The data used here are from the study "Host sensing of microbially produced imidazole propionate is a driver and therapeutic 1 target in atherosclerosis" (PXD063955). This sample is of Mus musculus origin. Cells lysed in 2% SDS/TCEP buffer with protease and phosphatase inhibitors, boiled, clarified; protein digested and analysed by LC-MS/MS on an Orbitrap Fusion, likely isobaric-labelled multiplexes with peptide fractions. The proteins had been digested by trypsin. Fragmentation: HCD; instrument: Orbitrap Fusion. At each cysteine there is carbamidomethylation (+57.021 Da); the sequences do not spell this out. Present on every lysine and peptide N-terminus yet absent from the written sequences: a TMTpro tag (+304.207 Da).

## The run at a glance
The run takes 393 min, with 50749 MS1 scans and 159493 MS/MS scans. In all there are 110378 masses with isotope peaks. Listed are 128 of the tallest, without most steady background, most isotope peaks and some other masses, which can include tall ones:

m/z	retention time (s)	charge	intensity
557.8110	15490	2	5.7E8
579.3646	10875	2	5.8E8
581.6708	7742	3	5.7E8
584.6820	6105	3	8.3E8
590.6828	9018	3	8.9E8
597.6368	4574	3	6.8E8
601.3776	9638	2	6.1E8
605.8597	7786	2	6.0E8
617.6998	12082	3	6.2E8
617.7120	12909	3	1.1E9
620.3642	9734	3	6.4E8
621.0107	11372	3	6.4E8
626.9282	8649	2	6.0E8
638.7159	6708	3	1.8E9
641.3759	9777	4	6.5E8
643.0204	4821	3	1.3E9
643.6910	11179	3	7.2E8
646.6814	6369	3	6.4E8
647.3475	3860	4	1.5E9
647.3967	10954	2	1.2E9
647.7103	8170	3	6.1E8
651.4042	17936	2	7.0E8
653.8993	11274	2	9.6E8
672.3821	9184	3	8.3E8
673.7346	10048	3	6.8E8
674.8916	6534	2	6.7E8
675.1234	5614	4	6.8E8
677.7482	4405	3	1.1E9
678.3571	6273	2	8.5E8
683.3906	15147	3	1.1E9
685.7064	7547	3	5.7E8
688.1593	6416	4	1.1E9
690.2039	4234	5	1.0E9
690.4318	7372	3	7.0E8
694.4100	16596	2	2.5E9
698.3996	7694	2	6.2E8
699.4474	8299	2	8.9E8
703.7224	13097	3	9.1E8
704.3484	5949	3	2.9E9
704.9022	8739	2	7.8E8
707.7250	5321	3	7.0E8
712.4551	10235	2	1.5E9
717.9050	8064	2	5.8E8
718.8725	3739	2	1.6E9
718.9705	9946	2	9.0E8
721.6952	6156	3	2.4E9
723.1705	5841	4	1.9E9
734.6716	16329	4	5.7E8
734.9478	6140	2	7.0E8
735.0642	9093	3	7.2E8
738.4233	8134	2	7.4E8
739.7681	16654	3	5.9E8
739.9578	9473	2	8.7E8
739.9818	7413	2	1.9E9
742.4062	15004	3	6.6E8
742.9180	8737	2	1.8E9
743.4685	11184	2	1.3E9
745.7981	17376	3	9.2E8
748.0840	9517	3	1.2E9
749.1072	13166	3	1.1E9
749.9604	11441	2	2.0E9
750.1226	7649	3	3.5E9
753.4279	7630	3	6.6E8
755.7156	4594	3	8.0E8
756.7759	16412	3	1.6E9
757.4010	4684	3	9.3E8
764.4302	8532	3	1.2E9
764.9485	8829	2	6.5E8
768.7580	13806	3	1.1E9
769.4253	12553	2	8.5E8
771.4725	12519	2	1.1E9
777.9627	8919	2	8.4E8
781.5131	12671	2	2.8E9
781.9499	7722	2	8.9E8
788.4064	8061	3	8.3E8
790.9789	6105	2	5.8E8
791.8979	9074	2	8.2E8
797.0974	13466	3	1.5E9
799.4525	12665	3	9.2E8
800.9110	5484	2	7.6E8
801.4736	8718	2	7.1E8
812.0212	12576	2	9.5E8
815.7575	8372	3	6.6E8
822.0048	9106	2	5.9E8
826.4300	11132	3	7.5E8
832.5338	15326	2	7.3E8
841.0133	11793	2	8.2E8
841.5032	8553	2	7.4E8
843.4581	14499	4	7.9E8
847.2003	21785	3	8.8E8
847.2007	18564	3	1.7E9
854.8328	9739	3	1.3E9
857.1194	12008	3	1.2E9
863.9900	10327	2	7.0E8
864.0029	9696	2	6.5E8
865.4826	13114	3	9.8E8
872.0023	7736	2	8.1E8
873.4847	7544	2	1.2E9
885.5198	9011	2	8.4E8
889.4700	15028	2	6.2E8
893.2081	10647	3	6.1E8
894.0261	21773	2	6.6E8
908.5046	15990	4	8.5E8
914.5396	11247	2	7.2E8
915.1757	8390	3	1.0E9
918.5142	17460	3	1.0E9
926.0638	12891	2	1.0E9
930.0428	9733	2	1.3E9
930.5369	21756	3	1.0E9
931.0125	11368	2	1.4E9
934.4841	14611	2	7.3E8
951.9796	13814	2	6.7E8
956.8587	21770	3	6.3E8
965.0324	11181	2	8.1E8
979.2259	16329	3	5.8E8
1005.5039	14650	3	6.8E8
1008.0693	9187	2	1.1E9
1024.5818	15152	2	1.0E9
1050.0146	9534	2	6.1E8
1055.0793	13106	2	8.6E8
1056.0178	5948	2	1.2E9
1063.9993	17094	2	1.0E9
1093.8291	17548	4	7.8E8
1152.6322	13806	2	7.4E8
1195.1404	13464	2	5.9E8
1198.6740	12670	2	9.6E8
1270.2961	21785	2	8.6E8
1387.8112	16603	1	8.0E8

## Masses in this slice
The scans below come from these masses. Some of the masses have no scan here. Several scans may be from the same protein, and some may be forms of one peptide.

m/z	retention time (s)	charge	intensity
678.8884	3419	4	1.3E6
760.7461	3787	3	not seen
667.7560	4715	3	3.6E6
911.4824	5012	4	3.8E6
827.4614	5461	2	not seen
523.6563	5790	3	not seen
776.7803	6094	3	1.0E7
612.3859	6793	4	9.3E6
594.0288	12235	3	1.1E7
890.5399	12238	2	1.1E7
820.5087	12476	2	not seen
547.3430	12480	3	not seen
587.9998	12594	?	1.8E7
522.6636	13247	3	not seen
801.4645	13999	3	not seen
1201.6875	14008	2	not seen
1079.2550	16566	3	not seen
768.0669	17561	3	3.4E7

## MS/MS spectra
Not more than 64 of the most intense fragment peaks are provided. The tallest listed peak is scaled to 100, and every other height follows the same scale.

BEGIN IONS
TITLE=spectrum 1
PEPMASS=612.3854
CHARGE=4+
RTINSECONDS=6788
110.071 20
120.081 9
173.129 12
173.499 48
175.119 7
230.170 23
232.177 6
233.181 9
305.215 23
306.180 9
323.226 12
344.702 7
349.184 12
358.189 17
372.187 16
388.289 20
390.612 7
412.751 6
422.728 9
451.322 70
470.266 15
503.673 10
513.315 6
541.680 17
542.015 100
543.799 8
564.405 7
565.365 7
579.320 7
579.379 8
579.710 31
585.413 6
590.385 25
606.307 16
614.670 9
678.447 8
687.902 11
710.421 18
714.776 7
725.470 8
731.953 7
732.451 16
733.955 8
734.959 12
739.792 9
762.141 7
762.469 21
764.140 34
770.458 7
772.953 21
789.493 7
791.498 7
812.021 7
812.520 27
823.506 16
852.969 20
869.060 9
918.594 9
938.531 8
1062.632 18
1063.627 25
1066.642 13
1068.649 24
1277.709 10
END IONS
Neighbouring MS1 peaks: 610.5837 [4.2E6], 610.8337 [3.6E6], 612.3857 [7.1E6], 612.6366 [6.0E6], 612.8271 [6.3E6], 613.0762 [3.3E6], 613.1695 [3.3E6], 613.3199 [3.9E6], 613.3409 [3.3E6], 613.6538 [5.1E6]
Putative peptide: KKPLEDLVCK
Estimated confidence: very strong, 99%
Alternative assignments: none
Protein: E3 ubiquitin-protein ligase listerin (Ltn1, Q6A009)
Labelled peaks: 451.322 [y1], 306.180 [y2++], 710.421 [y3], 823.506 [y4], 938.531 [y5], 1277.709 [y8], 585.413 [b2++], 390.612 [b2+++], 503.673 [b5+++], 812.520 [b6++], 542.015 [b6+++], 869.060 [b7++], 579.710 [b7+++], 918.594 [b8++], 305.215 [whole tag]

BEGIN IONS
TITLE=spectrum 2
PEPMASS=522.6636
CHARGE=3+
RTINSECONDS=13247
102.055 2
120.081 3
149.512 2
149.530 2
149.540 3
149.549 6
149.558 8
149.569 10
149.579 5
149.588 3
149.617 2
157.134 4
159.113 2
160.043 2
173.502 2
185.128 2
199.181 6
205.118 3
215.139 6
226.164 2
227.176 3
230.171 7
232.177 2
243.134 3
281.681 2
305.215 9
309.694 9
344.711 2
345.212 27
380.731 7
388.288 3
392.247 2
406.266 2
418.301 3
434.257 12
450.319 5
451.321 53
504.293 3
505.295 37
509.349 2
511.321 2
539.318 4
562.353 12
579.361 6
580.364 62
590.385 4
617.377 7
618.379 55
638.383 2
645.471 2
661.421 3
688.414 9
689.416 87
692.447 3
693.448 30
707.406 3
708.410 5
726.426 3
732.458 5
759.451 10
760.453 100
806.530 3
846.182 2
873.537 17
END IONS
Putative peptide: EAIAALLEK
Estimated confidence: very strong, 99%
Alternative assignments: none
Protein: Unconventional myosin-IXb (Myo9b, Q9QY06)
Labelled peaks: 451.321 [y1], 226.164 [y1++], 580.364 [y2], 693.448 [y3], 806.530 [y4], 434.257 [b1], 505.295 [b2], 618.379 [b3], 689.416 [b4], 760.453 [b5], 873.537 [b6], 562.353 [y2-H2O], 281.681 [y2-H2O++], 406.266 [a1], 590.385 [a3], 661.421 [a4], 732.458 [a5], 157.134 [int(AI-CO)], 185.128 [int(AI)], 199.181 [int(LL-CO)], 215.139 [int(LE-CO)], 227.176 [int(LL)], 243.134 [int(LE)], 102.055 [imm(E)], 305.215 [whole tag]

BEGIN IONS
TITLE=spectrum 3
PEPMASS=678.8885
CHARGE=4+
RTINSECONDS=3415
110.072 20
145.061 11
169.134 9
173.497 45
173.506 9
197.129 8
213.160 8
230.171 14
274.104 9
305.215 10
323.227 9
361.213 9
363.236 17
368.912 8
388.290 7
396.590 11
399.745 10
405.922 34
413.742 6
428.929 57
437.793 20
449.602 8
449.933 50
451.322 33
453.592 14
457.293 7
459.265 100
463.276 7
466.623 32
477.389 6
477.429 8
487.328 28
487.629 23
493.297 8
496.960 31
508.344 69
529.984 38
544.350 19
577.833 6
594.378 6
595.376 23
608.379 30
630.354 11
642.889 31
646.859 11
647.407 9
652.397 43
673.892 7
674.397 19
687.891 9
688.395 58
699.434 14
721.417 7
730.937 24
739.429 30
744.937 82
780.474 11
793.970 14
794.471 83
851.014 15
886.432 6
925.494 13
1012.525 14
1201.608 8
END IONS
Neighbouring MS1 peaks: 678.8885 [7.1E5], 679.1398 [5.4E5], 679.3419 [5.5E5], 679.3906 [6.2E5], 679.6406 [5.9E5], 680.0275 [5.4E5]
Putative peptide: KHVNQCIVISGESGSGK
Estimated confidence: very strong, 99%
Alternative assignments: none
Protein: Unconventional myosin-IXb (Myo9b, Q9QY06)
Labelled peaks: 451.322 [y1], 508.344 [y2], 595.376 [y3], 652.397 [y4], 739.429 [y5], 925.494 [y7], 1012.525 [y8], 437.793 [b2++], 487.328 [b3++], 544.350 [b4++], 363.236 [b4+++], 608.379 [b5++], 405.922 [b5+++], 688.395 [b6++], 459.265 [b6+++], 744.937 [b7++], 496.960 [b7+++], 794.471 [b8++], 529.984 [b8+++], 851.014 [b9++], 721.417 [y5-H2O], 361.213 [y5-H2O++], 145.061 [int(SG)], 213.160 [int(IV)], 274.104 [int(SGE)], 110.072 [imm(H)], 305.215 [whole tag]

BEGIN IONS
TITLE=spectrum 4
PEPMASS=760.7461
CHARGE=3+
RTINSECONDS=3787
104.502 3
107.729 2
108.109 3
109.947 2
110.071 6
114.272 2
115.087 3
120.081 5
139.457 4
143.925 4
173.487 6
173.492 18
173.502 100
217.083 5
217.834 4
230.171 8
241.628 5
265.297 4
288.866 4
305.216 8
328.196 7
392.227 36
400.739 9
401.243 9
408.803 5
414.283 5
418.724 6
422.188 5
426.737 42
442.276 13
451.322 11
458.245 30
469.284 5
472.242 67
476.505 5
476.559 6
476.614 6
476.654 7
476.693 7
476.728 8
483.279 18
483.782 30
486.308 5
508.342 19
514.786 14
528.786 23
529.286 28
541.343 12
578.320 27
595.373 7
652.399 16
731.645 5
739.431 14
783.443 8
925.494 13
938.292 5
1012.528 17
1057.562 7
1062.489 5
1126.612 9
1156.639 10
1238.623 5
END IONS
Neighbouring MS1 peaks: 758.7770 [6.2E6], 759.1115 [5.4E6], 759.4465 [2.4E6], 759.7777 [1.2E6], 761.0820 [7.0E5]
Compared with scan 3, the neutral mass is about 432.31 Da lighter. Shared peaks include scan 3's y1, y2, y3, y4, y5, y7 and y8. Moved by the same mass, divided by the ion's charge: that scan's b4++ to 328.196 (b3++ here), b5++ to 392.227 (b4++ here), b6++ to 472.242 (b5++ here), b7++ to 528.786 (b6++ here), b8++ to 578.320 (b7++ here).
Putative peptide: HVNQCIVISGESGSGK
Estimated confidence: very strong, 99%
Alternative assignments: none
Protein: Unconventional myosin-IXb (Myo9b, Q9QY06)
Labelled peaks: 451.322 [y1], 508.342 [y2], 595.373 [y3], 652.399 [y4], 739.431 [y5], 925.494 [y7], 1012.528 [y8], 442.276 [b1], 541.343 [b2], 328.196 [b3++], 783.443 [b4], 392.227 [b4++], 472.242 [b5++], 528.786 [b6++], 578.320 [b7++], 414.283 [a1], 110.071 [imm(H)], 305.216 [whole tag], 529.286 [b6++ isotope]

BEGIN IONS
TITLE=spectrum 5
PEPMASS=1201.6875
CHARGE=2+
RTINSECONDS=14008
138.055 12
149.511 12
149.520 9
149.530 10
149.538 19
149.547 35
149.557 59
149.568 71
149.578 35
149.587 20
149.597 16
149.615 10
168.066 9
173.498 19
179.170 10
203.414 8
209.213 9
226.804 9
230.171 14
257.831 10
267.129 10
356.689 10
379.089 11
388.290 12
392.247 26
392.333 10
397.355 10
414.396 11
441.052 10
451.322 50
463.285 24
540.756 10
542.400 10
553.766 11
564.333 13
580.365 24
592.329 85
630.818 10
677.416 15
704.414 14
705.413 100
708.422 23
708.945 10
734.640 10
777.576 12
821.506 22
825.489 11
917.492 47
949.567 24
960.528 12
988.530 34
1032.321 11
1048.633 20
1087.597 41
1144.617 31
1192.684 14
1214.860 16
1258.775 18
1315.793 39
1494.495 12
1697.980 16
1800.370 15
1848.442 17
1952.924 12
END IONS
Putative peptide: SAELPDAVGPIVQLQEK
Estimated confidence: very strong, 99%
Alternative assignments: none
Protein: KH domain-containing RNA-binding protein QKI (Qki, Q9QYS9)
Labelled peaks: 451.322 [y1], 580.365 [y2], 708.422 [y3], 821.506 [y4], 949.567 [y5], 1048.633 [y6], 1258.775 [y8], 1315.793 [y9], 1697.980 [y13], 392.247 [b1], 463.285 [b2], 592.329 [b3], 705.413 [b4], 917.492 [b6], 988.530 [b7], 1087.597 [b8], 1144.617 [b9], 564.333 [a3], 677.416 [a4], 960.528 [a7], 1192.684 [precursor-H2O++]

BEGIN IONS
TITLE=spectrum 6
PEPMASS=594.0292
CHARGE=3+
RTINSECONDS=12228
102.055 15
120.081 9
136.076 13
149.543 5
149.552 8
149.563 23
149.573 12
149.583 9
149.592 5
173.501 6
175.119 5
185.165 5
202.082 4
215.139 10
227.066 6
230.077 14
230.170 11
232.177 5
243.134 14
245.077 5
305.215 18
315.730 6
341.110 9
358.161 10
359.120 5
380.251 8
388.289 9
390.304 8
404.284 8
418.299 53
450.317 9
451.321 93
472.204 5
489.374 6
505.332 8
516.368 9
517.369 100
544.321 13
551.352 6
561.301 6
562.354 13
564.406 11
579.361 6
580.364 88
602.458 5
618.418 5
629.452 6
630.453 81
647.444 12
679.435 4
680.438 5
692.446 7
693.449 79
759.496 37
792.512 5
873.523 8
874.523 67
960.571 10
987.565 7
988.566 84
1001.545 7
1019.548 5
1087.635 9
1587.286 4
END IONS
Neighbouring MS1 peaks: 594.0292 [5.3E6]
Putative peptide: LVLEDNVLEK
Estimated confidence: very strong, 99%
Alternative assignments: none
Protein: E3 ubiquitin-protein ligase listerin (Ltn1, Q6A009)
Labelled peaks: 451.321 [y1], 580.364 [y2], 693.449 [y3], 792.512 [y4], 418.299 [b1], 517.369 [b2], 630.453 [b3], 759.496 [b4], 874.523 [b5], 988.566 [b6], 1087.635 [b7], 562.354 [y2-H2O], 390.304 [a1], 489.374 [a2], 602.458 [a3], 960.571 [a6], 202.082 [int(DN-CO)], 215.139 [int(LE-CO)], 227.066 [int(ED-H2O)], 230.077 [int(DN)], 243.134 [int(LE)], 245.077 [int(ED)], 341.110 [int(EDN-H2O)], 358.161 [int(LED)], 359.120 [int(EDN)], 472.204 [int(LEDN)], 102.055 [imm(E)], 305.215 [whole tag]

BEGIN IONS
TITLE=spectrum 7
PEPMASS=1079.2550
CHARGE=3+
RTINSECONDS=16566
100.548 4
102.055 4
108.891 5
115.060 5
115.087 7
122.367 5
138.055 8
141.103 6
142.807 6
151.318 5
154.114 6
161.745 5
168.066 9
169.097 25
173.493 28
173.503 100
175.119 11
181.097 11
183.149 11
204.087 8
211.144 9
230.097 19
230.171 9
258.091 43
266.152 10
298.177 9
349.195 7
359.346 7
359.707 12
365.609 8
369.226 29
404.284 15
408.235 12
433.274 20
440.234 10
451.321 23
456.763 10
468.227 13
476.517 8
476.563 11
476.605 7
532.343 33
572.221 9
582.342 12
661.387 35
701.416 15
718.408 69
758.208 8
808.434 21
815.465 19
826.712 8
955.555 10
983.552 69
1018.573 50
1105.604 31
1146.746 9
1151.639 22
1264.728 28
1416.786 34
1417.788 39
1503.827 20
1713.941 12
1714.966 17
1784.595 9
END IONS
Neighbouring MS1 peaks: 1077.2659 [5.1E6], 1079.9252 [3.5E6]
Putative peptide: GAVEGPPAPALPCPISPTLSPLPEAAAPPR with an M+1 precursor
Estimated confidence: very strong, 99%
Alternative assignments: none
Protein: Unconventional myosin-IXb (Myo9b, Q9QY06)
Labelled peaks: 175.119 [y1], 369.226 [y3], 582.342 [y6], 808.434 [y8], 1018.573 [y10], 1105.604 [y11], 1416.786 [y14], 1503.827 [y15], 433.274 [b2], 532.343 [b3], 661.387 [b4], 718.408 [b5], 815.465 [b6], 983.552 [b8], 1151.639 [b10], 1264.728 [b11], 955.555 [a8], 141.103 [int(PA-CO)], 169.097 [int(PA)], 183.149 [int(LP-CO)], 211.144 [int(LP)], 230.097 [int(PC-CO)], 258.091 [int(PC)], 266.152 [int(PPA)], 298.177 [int(PIS)], 468.227 [int(LPCP)], 102.055 [imm(E)], 1417.788 [y14 isotope]

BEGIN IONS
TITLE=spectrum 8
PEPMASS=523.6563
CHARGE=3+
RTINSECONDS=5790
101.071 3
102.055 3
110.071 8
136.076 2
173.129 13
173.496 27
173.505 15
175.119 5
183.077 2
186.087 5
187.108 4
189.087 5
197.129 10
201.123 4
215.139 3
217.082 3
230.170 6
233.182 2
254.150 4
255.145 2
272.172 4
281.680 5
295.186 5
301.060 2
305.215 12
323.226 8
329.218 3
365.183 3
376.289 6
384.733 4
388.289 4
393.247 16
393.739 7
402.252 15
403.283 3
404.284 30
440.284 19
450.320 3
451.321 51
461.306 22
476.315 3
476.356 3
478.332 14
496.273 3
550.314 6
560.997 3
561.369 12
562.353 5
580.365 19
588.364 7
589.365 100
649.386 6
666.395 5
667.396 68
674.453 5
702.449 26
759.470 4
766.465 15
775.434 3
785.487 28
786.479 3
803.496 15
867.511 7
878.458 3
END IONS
Putative peptide: VGQITVSEK
Estimated confidence: very strong, 99%
Alternative assignments: none
Protein: Unconventional myosin-IXb (Myo9b, Q9QY06)
Labelled peaks: 451.321 [y1], 580.365 [y2], 667.396 [y3], 766.465 [y4], 867.511 [y5], 404.284 [b1], 461.306 [b2], 589.365 [b3], 702.449 [b4], 803.496 [b5], 562.353 [y2-H2O], 281.680 [y2-H2O++], 649.386 [y3-H2O], 785.487 [b5-H2O], 376.289 [a1], 561.369 [a3], 674.453 [a4], 173.129 [int(TV-CO)], 186.087 [int(GQ)], 187.108 [int(VS)], 189.087 [int(SE-CO)], 197.129 [int(IT-H2O)], 201.123 [int(TV)], 215.139 [int(IT)], 217.082 [int(SE)], 101.071 [imm(Q)], 102.055 [imm(E)], 305.215 [whole tag]

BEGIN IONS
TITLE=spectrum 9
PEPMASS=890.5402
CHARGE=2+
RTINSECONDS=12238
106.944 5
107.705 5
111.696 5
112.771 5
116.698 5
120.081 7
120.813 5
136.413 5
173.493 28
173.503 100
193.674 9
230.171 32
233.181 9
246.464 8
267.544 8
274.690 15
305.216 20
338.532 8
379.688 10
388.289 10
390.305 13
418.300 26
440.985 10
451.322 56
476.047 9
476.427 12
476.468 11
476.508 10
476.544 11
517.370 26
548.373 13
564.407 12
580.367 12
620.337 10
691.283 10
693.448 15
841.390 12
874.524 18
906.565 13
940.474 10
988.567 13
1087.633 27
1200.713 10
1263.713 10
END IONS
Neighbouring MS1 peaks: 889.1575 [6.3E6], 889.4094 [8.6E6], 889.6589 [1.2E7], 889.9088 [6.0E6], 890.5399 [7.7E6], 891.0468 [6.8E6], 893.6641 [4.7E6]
The same neutral mass as scan 6, at another charge and at about the same time. Shared peaks include that scan's b1, b2, b5, b6, b7, y1, y2 and y3.
Putative peptide: LVLEDNVLEK
Estimated confidence: very strong, 99%
Alternative assignments: none
Protein: E3 ubiquitin-protein ligase listerin (Ltn1, Q6A009)
Labelled peaks: 451.322 [y1], 580.367 [y2], 693.448 [y3], 906.565 [y5], 1263.713 [y8], 418.300 [b1], 517.370 [b2], 874.524 [b5], 988.567 [b6], 1087.633 [b7], 1200.713 [b8], 390.305 [a1], 305.216 [whole tag]

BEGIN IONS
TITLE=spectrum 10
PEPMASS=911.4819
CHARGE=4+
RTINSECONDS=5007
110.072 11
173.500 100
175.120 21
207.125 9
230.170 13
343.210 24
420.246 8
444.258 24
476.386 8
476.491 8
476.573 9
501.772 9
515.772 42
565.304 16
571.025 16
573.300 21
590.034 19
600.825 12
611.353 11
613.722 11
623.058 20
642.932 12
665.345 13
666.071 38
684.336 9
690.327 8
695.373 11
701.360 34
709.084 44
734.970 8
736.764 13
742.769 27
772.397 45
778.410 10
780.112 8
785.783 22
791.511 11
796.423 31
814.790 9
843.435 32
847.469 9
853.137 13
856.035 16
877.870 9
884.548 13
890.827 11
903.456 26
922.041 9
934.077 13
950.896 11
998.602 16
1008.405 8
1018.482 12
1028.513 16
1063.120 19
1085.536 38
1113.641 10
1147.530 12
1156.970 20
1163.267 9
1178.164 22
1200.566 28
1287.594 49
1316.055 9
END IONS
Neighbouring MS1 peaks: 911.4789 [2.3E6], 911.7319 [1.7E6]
Putative peptide: DKKPSLEGVEETESN[Deamidated]GGQAAQETPAR with an M+1 precursor
Estimated confidence: strong, 90%
Alternative assignments: none
Protein: Unconventional myosin-IXb (Myo9b, Q9QY06)
Labelled peaks: 175.120 [y1], 343.210 [y3], 444.258 [y4], 573.300 [y5], 701.360 [y6], 772.397 [y7], 843.435 [y8], 1028.513 [y10], 1085.536 [y11], 1200.566 [y12], 1287.594 [y13], 420.246 [b1], 642.932 [b3++], 734.970 [b5++], 791.511 [b6++], 856.035 [b7++], 571.025 [b7+++], 884.548 [b8++], 590.034 [b8+++], 934.077 [b9++], 623.058 [b9+++], 998.602 [b10++], 666.071 [b10+++], 1063.120 [b11++], 709.084 [b11+++], 1113.641 [b12++], 742.769 [b12+++], 1178.164 [b13++], 785.783 [b13+++], 814.790 [b14+++], 853.137 [b15+++], 684.336 [y6-NH3]

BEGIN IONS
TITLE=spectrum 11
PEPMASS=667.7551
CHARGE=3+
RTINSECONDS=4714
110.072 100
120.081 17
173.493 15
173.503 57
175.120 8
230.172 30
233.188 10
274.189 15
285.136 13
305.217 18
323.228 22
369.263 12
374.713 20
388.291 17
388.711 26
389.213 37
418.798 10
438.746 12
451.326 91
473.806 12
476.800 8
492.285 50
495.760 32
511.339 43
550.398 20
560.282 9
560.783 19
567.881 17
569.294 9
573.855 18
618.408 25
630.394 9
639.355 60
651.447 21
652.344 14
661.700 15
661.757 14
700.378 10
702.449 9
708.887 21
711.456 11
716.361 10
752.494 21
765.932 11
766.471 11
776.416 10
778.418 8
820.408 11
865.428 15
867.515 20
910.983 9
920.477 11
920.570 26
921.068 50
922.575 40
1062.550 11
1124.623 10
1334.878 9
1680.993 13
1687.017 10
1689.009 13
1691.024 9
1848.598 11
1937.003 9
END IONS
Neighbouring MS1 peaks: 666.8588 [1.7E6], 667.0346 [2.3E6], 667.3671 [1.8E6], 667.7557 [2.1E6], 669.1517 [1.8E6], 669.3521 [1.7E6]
Relative to scan 8, the neutral mass is about 432.30 Da heavier. Shared peaks include that scan's y1, y4 and y5.
Putative peptide: KVGQITVSEK
Estimated confidence: very strong, 99%
Alternative assignments: none
Protein: Unconventional myosin-IXb (Myo9b, Q9QY06)
Labelled peaks: 451.326 [y1], 766.471 [y4], 867.515 [y5], 369.263 [b1++], 418.798 [b2++], 511.339 [b4++], 567.881 [b5++], 618.408 [b6++], 1334.878 [b7], 711.456 [b8++], 702.449 [b8-H2O++], 661.757 [precursor-H2O+++], 305.217 [whole tag]

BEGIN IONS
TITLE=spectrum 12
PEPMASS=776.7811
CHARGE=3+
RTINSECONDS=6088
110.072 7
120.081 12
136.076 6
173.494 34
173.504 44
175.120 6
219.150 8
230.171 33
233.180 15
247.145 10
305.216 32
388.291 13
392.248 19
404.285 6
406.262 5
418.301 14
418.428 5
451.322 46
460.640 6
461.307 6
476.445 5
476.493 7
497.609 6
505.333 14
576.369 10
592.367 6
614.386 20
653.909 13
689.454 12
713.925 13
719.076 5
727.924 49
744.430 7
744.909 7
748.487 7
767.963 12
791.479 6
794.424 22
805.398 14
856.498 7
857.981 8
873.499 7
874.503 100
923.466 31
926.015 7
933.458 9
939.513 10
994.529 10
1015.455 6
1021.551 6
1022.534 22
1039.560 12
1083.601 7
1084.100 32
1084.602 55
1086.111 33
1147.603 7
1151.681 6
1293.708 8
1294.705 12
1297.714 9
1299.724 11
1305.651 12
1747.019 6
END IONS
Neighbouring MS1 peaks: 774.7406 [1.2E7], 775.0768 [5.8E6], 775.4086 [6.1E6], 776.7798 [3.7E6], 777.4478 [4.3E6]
Putative peptide: SISSDEVKPYYK
Estimated confidence: very strong, 99%
Alternative assignments: none
Protein: E3 ubiquitin-protein ligase listerin (Ltn1, Q6A009)
Labelled peaks: 451.322 [y1], 614.386 [y2], 874.503 [y4], 653.909 [y5++], 767.963 [y7++], 392.248 [b1], 505.333 [b2], 592.367 [b3], 794.424 [b5], 923.466 [b6], 1022.534 [b7], 727.924 [b8++], 857.981 [b10++], 939.513 [b11++], 856.498 [y4-H2O], 136.076 [imm(Y)], 305.216 [whole tag]

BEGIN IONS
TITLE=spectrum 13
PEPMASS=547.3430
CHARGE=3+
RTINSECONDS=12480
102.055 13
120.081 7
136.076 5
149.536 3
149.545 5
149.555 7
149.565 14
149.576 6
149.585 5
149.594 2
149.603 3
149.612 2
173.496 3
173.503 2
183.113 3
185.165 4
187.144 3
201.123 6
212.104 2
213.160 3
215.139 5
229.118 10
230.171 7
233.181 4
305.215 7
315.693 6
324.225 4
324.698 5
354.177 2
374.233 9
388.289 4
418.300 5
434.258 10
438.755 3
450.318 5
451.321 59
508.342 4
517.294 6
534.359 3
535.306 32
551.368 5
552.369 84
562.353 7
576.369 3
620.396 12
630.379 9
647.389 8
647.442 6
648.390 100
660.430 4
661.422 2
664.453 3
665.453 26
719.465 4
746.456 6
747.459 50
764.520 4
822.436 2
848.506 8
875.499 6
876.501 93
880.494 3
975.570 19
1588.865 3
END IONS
Putative peptide: ETLVEVLTK
Estimated confidence: very strong, 99%
Alternative assignments: none
Protein: Unconventional myosin-IXb (Myo9b, Q9QY06)
Labelled peaks: 451.321 [y1], 552.369 [y2], 665.453 [y3], 764.520 [y4], 434.258 [b1], 535.306 [b2], 648.390 [b3], 747.459 [b4], 876.501 [b5], 975.570 [b6], 534.359 [y2-H2O], 647.442 [y3-H2O], 324.225 [y3-H2O++], 517.294 [b2-H2O], 630.379 [b3-H2O], 620.396 [a3], 719.465 [a4], 848.506 [a5], 185.165 [int(LV-CO)], 187.144 [int(TL-CO)], 201.123 [int(VE-CO)], 213.160 [int(LV)], 215.139 [int(TL)], 229.118 [int(VE)], 102.055 [imm(E)], 305.215 [whole tag]

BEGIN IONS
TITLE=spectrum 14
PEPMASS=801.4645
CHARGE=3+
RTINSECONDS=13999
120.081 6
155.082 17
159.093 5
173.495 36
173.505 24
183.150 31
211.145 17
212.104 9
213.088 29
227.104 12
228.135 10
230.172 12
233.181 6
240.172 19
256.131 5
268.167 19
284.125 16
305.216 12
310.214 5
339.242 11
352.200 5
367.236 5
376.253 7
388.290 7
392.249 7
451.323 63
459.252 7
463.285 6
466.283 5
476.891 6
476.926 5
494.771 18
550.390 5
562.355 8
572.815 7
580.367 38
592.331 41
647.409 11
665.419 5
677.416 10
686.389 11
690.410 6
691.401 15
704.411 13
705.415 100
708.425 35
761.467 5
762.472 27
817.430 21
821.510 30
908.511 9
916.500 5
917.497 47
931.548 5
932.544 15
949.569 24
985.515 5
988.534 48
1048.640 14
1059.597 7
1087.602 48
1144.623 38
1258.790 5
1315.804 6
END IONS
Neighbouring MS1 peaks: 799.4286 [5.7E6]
The same neutral mass as scan 5, in a different charge state and at about the same time. The peaks in common include that scan's b9, y1, y2, y3, y4, y5, y6 and y9.
Putative peptide: SAELPDAVGPIVQLQEK
Estimated confidence: very strong, 99%
Alternative assignments: none
Protein: KH domain-containing RNA-binding protein QKI (Qki, Q9QYS9)
Labelled peaks: 451.323 [y1], 580.367 [y2], 708.425 [y3], 821.510 [y4], 949.569 [y5], 1048.640 [y6], 1315.804 [y9], 392.249 [b1], 463.285 [b2], 592.331 [b3], 705.415 [b4], 917.497 [b6], 988.534 [b7], 1087.602 [b8], 1144.623 [b9], 562.355 [y2-H2O], 690.410 [y3-H2O], 691.401 [y3-NH3], 932.544 [y5-NH3], 466.283 [y5-H2O++], 677.416 [a4], 155.082 [int(GP)], 183.150 [int(LP-CO)], 211.145 [int(LP)], 213.088 [int(PD)], 228.135 [int(VQ)], 268.167 [int(GPI)], 284.125 [int(PDA)], 310.214 [int(PIV)], 367.236 [int(VGPI)], 305.216 [whole tag]

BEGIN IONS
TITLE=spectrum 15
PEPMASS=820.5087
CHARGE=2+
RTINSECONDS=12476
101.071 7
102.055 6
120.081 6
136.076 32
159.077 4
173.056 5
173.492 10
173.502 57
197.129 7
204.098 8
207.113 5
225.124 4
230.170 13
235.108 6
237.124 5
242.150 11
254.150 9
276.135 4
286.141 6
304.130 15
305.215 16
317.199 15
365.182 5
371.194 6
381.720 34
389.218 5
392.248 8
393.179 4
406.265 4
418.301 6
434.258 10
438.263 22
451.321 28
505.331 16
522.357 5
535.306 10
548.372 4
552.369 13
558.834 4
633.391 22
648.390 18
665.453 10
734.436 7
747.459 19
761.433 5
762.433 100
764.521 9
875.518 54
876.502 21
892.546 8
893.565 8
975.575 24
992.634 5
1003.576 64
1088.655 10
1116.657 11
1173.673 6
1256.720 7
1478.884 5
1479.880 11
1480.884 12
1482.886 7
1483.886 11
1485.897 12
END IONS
The same neutral mass as scan 13, at another charge and at about the same time. Shared peaks include scan 13's b3, b4, b5, b6, y1, y2, y3 and y4.
Putative peptide: ETLVEVLTK
Estimated confidence: very strong, 99%
Alternative assignments: none
Protein: Unconventional myosin-IXb (Myo9b, Q9QY06)
Labelled peaks: 451.321 [y1], 552.369 [y2], 665.453 [y3], 764.521 [y4], 893.565 [y5], 992.634 [y6], 434.258 [b1], 535.306 [b2], 648.390 [b3], 747.459 [b4], 876.502 [b5], 975.575 [b6], 1088.655 [b7], 406.265 [a1], 102.055 [imm(E)], 305.215 [whole tag]

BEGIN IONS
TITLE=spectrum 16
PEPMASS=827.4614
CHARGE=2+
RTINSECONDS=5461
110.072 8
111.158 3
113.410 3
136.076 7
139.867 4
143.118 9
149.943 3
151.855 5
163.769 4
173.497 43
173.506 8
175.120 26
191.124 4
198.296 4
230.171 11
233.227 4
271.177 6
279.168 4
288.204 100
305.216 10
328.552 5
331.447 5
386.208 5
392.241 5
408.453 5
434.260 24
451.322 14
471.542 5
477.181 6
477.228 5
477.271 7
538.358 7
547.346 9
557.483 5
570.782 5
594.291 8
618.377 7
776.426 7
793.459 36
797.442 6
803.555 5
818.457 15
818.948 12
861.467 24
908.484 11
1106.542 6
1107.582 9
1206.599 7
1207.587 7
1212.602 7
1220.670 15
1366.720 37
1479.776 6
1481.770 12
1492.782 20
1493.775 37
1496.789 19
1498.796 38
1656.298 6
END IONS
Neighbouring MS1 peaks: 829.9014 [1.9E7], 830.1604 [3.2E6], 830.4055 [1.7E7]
Putative peptide: not identified

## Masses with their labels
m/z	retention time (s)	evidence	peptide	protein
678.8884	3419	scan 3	KHVNQCIVISGESGSGK	Myo9b
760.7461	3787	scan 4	HVNQCIVISGESGSGK	Myo9b
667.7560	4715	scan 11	KVGQITVSEK	Myo9b
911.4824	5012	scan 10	DKKPSLEGVEETESN[Deamidated]GGQAAQETPAR with an M+1 precursor	Myo9b
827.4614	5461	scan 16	unknown	-
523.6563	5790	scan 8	VGQITVSEK	Myo9b
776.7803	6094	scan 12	SISSDEVKPYYK	Ltn1
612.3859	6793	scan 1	KKPLEDLVCK	Ltn1
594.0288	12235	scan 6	LVLEDNVLEK	Ltn1
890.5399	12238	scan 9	LVLEDNVLEK	Ltn1
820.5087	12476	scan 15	ETLVEVLTK	Myo9b
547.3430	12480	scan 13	ETLVEVLTK	Myo9b
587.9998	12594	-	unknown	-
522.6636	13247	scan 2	EAIAALLEK	Myo9b
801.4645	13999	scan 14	SAELPDAVGPIVQLQEK	Qki
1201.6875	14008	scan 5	SAELPDAVGPIVQLQEK	Qki
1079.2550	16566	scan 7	GAVEGPPAPALPCPISPTLSPLPEAAAPPR with an M+1 precursor	Myo9b
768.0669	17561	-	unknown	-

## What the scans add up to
- Scans 1, 6, 9 and 12: 3 peptides of E3 ubiquitin-protein ligase listerin (Ltn1, Q6A009). These scans cover residues 587-596, 1015-1024 and 1099-1110 of its 1767 residues.
- Scans 2, 3, 4, 7, 8, 10, 11, 13 and 15: 8 peptides of Unconventional myosin-IXb (Myo9b, Q9QY06). These scans cover residues 229-245, 447-455, 915-923, 1392-1417, 1446-1455 and 1973-2002 of its 2114 residues.